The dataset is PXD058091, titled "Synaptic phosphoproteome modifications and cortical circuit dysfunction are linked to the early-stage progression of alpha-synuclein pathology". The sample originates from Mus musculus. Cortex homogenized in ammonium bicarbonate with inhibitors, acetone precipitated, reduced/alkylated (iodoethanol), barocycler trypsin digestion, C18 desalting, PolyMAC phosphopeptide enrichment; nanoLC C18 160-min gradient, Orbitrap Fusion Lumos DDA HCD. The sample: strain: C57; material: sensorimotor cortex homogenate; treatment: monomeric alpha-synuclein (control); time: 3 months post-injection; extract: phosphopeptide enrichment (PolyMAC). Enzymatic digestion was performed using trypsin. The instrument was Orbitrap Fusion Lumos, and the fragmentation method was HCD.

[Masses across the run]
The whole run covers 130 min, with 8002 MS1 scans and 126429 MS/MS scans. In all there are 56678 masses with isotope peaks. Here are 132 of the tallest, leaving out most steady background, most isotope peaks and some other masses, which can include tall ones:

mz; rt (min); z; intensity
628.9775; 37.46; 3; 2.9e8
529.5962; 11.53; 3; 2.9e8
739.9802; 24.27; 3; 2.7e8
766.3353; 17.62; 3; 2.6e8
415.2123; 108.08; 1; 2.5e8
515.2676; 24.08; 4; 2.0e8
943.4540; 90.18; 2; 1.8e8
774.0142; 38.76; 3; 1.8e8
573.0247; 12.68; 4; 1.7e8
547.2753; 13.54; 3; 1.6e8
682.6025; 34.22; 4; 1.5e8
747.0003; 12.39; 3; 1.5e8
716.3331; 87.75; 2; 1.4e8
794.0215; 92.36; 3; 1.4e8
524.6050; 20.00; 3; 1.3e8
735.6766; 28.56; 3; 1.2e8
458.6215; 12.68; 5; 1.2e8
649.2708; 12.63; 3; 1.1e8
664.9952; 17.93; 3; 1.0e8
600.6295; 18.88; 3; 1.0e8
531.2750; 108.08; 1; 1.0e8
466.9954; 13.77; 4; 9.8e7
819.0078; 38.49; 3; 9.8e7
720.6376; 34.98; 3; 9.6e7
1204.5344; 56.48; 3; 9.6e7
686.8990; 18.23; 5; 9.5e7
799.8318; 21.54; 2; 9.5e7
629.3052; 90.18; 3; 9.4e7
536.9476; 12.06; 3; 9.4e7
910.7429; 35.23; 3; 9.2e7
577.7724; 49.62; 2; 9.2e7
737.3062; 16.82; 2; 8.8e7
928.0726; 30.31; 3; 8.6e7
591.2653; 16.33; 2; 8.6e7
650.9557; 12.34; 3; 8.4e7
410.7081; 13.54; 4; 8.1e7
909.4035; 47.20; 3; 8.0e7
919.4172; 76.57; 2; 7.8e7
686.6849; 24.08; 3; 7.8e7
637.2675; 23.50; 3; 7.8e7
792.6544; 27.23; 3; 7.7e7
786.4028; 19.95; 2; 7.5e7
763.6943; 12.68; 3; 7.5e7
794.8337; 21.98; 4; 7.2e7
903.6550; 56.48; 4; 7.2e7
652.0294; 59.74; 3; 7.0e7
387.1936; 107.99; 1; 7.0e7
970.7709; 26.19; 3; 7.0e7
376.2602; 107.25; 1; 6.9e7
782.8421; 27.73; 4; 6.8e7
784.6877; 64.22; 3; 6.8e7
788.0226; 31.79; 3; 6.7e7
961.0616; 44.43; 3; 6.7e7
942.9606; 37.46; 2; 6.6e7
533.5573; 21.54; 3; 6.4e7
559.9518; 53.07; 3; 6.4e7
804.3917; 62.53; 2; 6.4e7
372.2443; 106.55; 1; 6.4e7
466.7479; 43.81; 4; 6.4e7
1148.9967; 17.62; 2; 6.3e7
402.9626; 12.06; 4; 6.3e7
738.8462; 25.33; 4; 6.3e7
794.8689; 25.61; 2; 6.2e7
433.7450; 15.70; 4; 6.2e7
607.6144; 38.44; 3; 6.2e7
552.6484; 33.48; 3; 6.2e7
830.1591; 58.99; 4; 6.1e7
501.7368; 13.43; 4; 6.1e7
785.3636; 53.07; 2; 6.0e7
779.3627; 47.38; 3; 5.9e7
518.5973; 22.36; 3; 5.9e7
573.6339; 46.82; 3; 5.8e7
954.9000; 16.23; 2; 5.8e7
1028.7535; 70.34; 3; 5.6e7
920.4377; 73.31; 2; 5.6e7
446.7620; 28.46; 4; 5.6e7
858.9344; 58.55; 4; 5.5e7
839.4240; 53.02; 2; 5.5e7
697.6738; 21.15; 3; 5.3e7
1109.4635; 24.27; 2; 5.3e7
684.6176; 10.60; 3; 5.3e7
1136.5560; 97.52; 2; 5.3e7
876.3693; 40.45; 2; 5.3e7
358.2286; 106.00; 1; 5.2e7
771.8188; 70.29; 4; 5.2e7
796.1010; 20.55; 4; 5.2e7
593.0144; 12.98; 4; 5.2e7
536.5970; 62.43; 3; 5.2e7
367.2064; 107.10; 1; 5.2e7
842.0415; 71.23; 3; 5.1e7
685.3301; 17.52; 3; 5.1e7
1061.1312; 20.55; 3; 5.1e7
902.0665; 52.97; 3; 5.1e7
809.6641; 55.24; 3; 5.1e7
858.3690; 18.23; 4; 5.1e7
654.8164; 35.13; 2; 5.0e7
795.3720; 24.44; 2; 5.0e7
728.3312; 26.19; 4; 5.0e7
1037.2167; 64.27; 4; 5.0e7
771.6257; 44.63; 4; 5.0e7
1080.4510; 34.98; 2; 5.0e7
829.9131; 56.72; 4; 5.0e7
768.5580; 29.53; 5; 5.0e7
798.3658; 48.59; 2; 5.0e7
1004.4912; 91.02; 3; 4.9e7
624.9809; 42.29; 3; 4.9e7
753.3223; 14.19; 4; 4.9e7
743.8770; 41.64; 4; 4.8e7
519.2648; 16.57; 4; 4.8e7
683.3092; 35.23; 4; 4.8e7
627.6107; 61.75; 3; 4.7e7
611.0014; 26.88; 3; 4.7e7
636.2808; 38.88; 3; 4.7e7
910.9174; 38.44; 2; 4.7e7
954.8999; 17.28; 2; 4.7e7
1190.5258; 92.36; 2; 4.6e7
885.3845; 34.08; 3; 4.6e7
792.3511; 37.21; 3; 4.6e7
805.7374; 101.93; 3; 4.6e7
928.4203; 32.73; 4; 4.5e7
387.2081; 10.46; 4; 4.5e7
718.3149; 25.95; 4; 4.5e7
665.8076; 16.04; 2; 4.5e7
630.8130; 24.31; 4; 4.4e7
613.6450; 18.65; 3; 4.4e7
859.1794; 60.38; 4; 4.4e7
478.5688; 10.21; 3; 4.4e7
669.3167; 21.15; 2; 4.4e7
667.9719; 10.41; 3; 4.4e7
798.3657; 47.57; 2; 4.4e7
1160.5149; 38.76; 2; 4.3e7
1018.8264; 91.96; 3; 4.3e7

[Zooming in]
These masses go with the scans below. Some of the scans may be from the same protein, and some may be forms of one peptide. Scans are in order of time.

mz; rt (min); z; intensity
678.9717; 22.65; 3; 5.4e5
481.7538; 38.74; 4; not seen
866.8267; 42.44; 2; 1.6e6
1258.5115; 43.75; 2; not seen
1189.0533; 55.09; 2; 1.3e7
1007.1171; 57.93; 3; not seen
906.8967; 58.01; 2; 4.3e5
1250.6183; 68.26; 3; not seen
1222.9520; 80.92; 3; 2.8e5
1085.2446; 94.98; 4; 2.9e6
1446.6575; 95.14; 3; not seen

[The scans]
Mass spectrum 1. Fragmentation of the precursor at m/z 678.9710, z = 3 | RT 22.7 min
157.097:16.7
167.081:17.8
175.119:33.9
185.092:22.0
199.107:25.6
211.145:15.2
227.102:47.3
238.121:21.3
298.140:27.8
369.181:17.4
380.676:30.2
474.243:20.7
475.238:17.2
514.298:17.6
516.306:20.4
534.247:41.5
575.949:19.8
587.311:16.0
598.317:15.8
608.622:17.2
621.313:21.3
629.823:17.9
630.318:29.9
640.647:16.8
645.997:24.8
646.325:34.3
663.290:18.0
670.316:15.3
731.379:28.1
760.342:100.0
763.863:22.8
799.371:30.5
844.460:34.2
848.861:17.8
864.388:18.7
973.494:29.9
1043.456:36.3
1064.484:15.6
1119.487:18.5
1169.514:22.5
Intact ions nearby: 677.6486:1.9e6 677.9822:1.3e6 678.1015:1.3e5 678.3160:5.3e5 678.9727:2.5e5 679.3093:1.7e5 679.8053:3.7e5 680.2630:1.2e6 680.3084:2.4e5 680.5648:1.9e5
Likeliest peptide: LPEAATGKGS[+79.9663]PGEPEAGAC[+57.0215]R (0.85); alternatively something unlisted (0.15)
From: E3 ubiquitin-protein ligase MARCHF11 (Marchf11, Q8CBH7)
Peak identities: y1 at 175.12, y5 at 534.25, y6 at 663.29, y7 at 760.34, y7^2 at 380.68, y10 at 1043.46, b2 at 211.15, y12-H3PO4 at 1169.51, y16-H3PO4^2 at 763.86, y17-H3PO4^2 at 799.37, int PEA at 298.14

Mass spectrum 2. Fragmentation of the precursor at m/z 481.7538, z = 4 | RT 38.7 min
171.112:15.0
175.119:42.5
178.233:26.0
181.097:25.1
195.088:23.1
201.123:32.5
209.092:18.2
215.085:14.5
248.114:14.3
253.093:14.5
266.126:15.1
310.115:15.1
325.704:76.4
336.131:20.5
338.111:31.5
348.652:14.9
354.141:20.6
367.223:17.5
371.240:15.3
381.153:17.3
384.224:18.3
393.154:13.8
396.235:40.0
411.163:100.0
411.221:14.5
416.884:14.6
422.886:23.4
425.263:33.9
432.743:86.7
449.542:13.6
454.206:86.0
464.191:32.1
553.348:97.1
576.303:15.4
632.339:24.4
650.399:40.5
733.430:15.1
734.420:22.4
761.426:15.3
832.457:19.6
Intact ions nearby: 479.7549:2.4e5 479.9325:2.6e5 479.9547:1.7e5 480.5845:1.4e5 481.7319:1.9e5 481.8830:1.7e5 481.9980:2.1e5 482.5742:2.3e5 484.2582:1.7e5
Likeliest peptide: unknown

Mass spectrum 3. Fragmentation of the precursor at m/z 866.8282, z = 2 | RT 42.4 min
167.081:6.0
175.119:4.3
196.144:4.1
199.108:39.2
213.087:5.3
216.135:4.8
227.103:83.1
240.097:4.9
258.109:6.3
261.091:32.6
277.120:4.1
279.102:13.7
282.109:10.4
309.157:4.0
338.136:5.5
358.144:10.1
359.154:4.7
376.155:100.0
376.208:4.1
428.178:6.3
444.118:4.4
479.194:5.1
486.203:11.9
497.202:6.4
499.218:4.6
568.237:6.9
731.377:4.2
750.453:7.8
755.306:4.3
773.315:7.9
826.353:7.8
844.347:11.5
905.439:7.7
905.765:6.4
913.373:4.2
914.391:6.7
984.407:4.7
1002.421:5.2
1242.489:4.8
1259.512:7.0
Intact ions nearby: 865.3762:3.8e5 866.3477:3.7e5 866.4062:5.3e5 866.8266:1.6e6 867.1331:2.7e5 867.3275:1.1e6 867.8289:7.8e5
Likeliest peptide: FES[+79.9663]PDSQASAEQPEM (0.85); alternatively FESPDS[+79.9663]QASAEQPEM (0.10); alternatively FESPDSQAS[+79.9663]AEQPEM (0.05)
Positional isomers that this scan does not fully resolve.
From: Vacuolar protein sorting-associated protein 26A (Vps26a, P40336)
Peak identities (best match): y2 at 279.10, y3 at 376.16, b2 at 277.12, b3 at 444.12, y2-H2O at 261.09, y3-H2O at 358.14, y4-H2O at 486.20, b7-H3PO4 at 773.32, b8-H3PO4 at 844.35, b10-H3PO4 at 1002.42, b12-H3PO4 at 1259.51, int PE-CO at 199.11, int PD at 213.09, int PE at 227.10, int EQ-H2O at 240.10, int EQ at 258.11, int ASAE at 359.15, int PDSQ at 428.18, int PDSQA at 499.22

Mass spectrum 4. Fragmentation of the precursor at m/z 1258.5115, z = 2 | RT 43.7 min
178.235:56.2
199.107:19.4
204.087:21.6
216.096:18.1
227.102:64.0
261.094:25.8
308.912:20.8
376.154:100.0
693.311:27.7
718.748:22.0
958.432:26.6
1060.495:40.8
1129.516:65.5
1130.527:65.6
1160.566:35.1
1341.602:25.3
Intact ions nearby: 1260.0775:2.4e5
Likeliest peptide: TNFHQRFES[+79.9663]PDSQASAEQPEM (0.85); alternatively something unlisted (0.15)
From: Vacuolar protein sorting-associated protein 26A (Vps26a, P40336)
Peak identities: y3 at 376.15, b2 at 216.10, b8 at 1060.50, y2-H2O at 261.09, b9-H3PO4 at 1129.52, b11-H3PO4 at 1341.60, int PE-CO at 199.11, int PE at 227.10, b9-H3PO4+i at 1130.53

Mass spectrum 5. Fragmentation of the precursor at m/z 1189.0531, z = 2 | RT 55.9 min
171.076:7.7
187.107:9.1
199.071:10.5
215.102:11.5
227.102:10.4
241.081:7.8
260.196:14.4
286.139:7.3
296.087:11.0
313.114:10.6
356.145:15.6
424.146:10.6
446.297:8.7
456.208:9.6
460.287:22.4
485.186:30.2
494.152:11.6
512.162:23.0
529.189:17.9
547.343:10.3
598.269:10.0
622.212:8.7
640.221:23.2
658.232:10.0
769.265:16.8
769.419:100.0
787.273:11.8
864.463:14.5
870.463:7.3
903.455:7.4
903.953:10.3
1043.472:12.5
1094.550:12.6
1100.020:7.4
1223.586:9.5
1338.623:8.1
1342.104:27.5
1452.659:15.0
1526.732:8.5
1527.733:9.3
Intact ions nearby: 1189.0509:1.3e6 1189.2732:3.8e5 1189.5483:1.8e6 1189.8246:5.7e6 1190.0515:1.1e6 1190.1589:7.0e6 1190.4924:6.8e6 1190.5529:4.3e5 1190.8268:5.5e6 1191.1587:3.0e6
Likeliest peptide: DVATSPIS[+79.9663]PTENNTTPPDALTR (0.70); alternatively DVATS[+79.9663]PISPTENNTTPPDALTR (0.10); alternatively something unlisted (0.20)
Positional isomers that this scan does not fully resolve.
From: non-specific serine/threonine protein kinase (Pak1, G5E884)
Peak identities (best match): y4 at 460.29, y7 at 769.42, y8 at 870.46, y14 at 1526.73, b2 at 215.10, b3 at 286.14, y17-H3PO4^2 at 903.46, b5-H2O at 456.21, a2 at 187.11, y17-H3PO4^2+i at 903.95, y14+i at 1527.73

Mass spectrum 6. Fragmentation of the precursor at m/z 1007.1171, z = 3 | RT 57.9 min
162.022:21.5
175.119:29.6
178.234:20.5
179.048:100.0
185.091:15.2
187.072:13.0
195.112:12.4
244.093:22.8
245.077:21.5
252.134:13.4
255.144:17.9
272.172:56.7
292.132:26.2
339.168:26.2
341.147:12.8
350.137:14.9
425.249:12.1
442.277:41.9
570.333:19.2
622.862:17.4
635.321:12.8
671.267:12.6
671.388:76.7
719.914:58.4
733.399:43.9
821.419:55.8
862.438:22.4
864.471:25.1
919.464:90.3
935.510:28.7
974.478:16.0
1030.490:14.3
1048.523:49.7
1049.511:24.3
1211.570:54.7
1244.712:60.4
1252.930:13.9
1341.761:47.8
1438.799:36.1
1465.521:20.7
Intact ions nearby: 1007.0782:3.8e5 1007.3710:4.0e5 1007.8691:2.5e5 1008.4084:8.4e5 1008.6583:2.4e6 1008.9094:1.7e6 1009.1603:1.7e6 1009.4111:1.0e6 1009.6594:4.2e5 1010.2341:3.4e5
Likeliest peptide: PPVS[+79.9663]EDEDDDDDATPPPVIAPRPEHTK (0.45); alternatively PPVSEDEDDDDDAT[+79.9663]PPPVIAPRPEHTK (0.15); alternatively something unlisted (0.40)
Positional isomers that this scan does not fully resolve.
From: non-specific serine/threonine protein kinase (Pak1, G5E884), if the peptide is right
Peak identities (best match): y7 at 864.47, y8 at 935.51, y11 at 1244.71, y11^2 at 622.86, y12 at 1341.76, y12^2 at 671.39, y13 at 1438.80, y13^2 at 719.91, b2 at 195.11

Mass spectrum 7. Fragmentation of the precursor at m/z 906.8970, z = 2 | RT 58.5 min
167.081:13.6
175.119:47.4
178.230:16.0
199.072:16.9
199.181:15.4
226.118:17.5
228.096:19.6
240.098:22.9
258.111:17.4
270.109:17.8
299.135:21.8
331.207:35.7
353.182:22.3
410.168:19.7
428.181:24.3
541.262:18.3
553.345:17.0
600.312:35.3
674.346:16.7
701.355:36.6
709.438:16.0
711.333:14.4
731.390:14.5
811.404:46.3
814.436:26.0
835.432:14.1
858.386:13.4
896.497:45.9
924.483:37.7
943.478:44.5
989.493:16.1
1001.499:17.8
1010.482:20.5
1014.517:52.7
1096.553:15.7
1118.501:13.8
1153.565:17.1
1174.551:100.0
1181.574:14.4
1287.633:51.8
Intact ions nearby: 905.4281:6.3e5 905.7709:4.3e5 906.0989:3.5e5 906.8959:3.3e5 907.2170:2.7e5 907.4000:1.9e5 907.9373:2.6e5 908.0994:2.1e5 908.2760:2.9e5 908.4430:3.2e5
Likeliest peptide: TGS[+79.9663]AELC[+57.0215]AEITGPDGVR (0.75); alternatively T[+79.9663]GSAELC[+57.0215]AEITGPDGVR (0.20)
Positional isomers that this scan does not fully resolve.
From: Tripartite motif-containing protein 3 (Trim3, Q9R1R2)
Peak identities (best match): y1 at 175.12, y3 at 331.21, y6 at 600.31, y7 at 701.36, y8 at 814.44, y9 at 943.48, y10 at 1014.52, y11 at 1174.55, y12 at 1287.63, b3-H3PO4 at 228.10, b4-H3PO4 at 299.14, b5-H3PO4 at 428.18, b6-H3PO4 at 541.26, int GPD at 270.11

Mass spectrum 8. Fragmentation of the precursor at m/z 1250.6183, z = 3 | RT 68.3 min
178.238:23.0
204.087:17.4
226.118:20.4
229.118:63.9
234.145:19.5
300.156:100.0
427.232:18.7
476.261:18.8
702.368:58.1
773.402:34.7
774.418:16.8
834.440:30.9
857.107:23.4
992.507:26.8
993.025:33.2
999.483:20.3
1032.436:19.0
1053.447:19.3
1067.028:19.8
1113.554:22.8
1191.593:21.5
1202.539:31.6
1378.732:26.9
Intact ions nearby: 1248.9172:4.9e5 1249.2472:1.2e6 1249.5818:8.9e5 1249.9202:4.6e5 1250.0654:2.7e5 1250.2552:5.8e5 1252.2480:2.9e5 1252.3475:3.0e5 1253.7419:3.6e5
Likeliest peptide: VEAIPNSKSEEETS[+79.9663]PLVTHQNPAGPVAIAPELESK with an M+1 precursor (0.30); alternatively VEAIPNSKS[+79.9663]EEETSPLVTHQNPAGPVAIAPELESK with an M+1 precursor (0.05); alternatively VEAIPNS[+79.9663]KSEEETSPLVTHQNPAGPVAIAPELESK with an M+1 precursor (0.05); alternatively VEAIPNSKSEEET[+79.9663]SPLVTHQNPAGPVAIAPELESK with an M+1 precursor (0.05); alternatively something unlisted (0.55)
Positional isomers that this scan does not fully resolve.
From: Neutral amino acid transporter A (Slc1a4, O35874), if the peptide is right
Peak identities (best match): y2 at 234.15, y6 at 702.37, y7 at 773.40, b2 at 229.12, b3 at 300.16, int PAG at 226.12, int PNSK at 427.23

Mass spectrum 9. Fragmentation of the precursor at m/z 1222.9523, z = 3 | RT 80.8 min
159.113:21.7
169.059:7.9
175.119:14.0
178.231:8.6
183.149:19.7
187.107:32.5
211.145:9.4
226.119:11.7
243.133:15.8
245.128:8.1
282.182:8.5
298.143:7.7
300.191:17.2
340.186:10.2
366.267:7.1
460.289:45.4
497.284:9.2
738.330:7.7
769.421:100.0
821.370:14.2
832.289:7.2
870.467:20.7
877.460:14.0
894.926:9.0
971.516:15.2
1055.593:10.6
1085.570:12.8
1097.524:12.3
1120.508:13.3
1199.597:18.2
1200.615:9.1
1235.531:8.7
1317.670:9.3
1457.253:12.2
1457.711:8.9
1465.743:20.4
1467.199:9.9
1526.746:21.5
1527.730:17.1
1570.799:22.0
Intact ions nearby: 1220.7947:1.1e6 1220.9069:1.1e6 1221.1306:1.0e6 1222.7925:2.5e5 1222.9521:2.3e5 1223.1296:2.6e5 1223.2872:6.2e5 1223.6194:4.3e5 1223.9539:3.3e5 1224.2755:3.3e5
Likeliest peptide: SVIEPLPVTPTRDVATSPIS[+79.9663]PTENNTTPPDALTR (0.35); alternatively SVIEPLPVTPTRDVATS[+79.9663]PISPTENNTTPPDALTR (0.30); alternatively SVIEPLPVT[+79.9663]PTRDVATSPISPTENNTTPPDALTR (0.15); alternatively something unlisted (0.20)
Positional isomers that this scan does not fully resolve.
From: non-specific serine/threonine protein kinase (Pak1, G5E884), if the peptide is right
Peak identities (best match): y1 at 175.12, y4 at 460.29, y7 at 769.42, y8 at 870.47, y9 at 971.52, y11 at 1199.60, y14 at 1526.75, b2 at 187.11, b3 at 300.19, y28-H3PO4^2 at 1465.74, b3-H2O at 282.18, a2 at 159.11, int PL-CO at 183.15, int PL at 211.15, int IE at 243.13, int IEP at 340.19

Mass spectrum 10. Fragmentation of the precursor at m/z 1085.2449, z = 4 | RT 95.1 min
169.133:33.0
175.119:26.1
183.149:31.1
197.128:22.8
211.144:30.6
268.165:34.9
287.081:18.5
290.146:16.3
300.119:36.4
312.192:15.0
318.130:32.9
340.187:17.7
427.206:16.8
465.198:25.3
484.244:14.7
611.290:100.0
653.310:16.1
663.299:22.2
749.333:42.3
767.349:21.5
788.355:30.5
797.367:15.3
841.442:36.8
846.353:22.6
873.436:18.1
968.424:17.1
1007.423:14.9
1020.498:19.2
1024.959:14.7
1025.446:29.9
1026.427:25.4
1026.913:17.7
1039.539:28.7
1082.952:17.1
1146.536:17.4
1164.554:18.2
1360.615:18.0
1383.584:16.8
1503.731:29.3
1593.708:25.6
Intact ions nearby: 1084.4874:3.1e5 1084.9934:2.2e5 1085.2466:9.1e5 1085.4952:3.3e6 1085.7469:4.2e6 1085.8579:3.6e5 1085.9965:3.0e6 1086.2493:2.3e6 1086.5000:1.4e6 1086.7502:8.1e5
Likeliest peptide: TSEFPTPLFSGPLEPVAC[+57.0215]GSVISEGSPLTEQEESS[+79.9663]PSHDR (0.75); alternatively TSEFPTPLFSGPLEPVAC[+57.0215]GSVISEGSPLTEQEES[+79.9663]SPSHDR (0.10)
Positional isomers that this scan does not fully resolve.
From: SRSF protein kinase 2 (Srpk2, O54781)
Peak identities (best match): y1 at 175.12, y2 at 290.15, y3 at 427.21, y5 at 611.29, y14^2 at 846.35, y18^2 at 1026.43, y19^2 at 1082.95, b3 at 318.13, b4 at 465.20, b6 at 663.30, b8 at 873.44, b9 at 1020.50, b11 at 1164.55, b14 at 1503.73, y7-H3PO4 at 767.35, y9-H3PO4 at 1025.45, y12-H3PO4 at 1383.58, y14-H3PO4 at 1593.71, y14-H3PO4^2 at 797.37, b3-H2O at 300.12, b11-H2O at 1146.54, int PV-CO at 169.13, int PL-CO at 183.15, int PV at 197.13, int PL at 211.14, int GPL at 268.17, int TPL at 312.19, int PLE at 340.19

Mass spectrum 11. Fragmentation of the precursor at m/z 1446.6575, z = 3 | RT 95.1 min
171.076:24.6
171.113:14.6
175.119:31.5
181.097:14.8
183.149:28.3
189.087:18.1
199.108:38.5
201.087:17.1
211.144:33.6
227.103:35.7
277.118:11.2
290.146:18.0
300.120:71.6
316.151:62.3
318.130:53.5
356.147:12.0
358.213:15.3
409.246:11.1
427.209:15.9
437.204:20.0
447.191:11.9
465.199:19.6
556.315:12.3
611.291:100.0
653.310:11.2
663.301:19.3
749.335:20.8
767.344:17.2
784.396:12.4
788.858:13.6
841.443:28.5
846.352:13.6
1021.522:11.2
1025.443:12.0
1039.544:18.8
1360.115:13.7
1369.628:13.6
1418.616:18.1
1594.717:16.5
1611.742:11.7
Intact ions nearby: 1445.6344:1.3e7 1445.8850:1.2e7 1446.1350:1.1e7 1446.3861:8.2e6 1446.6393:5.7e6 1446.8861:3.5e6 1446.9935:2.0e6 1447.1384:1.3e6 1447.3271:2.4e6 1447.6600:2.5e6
Likeliest peptide: TSEFPTPLFSGPLEPVAC[+57.0215]GSVISEGSPLTEQEESS[+79.9663]PSHDR (0.75); alternatively TSEFPTPLFSGPLEPVAC[+57.0215]GSVISEGSPLTEQEES[+79.9663]SPSHDR (0.10)
Positional isomers that this scan does not fully resolve.
From: SRSF protein kinase 2 (Srpk2, O54781)
Peak identities (best match): y1 at 175.12, y2 at 290.15, y3 at 427.21, y5 at 611.29, y14^2 at 846.35, b2 at 189.09, b3 at 318.13, b4 at 465.20, b6 at 663.30, y7-H3PO4 at 767.34, y9-H3PO4 at 1025.44, b2-H2O at 171.08, b3-H2O at 300.12, b4-H2O at 447.19, a4 at 437.20, int VA at 171.11, int PT-H2O at 181.10, int PL-CO at 183.15, int PT at 199.11, int PL at 211.14, int EP at 227.10, int EF at 277.12, int PLF at 358.21, int PTPL at 409.25, int PTPLF at 556.32

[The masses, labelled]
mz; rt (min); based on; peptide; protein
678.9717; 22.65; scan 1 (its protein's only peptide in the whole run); LPEAATGKGS[+79.9663]PGEPEAGAC[+57.0215]R; Marchf11 (rests on one peptide)
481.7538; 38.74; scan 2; no label; -
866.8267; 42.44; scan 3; FES[+79.9663]PDSQASAEQPEM (site uncertain); Vps26a
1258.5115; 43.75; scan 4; TNFHQRFES[+79.9663]PDSQASAEQPEM; Vps26a
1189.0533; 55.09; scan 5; DVATSPIS[+79.9663]PTENNTTPPDALTR (site uncertain); Pak1
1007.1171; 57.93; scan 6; PPVS[+79.9663]EDEDDDDDATPPPVIAPRPEHTK (only a guess); Pak1, if the peptide is right
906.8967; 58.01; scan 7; TGS[+79.9663]AELC[+57.0215]AEITGPDGVR (site uncertain); Trim3
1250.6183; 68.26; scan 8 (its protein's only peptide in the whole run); VEAIPNSKSEEETS[+79.9663]PLVTHQNPAGPVAIAPELESK with an M+1 precursor (only a guess); Slc1a4, if the peptide is right (rests on one peptide)
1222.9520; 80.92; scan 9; SVIEPLPVTPTRDVATSPIS[+79.9663]PTENNTTPPDALTR (only a guess); Pak1, if the peptide is right
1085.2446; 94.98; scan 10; TSEFPTPLFSGPLEPVAC[+57.0215]GSVISEGSPLTEQEESS[+79.9663]PSHDR (site uncertain); Srpk2
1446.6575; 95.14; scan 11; TSEFPTPLFSGPLEPVAC[+57.0215]GSVISEGSPLTEQEESS[+79.9663]PSHDR (site uncertain); Srpk2

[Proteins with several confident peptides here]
- Scans 3 and 4: 2 peptides of Vacuolar protein sorting-associated protein 26A (Vps26a, P40336). These scans cover residues 307-327 of its 327 residues.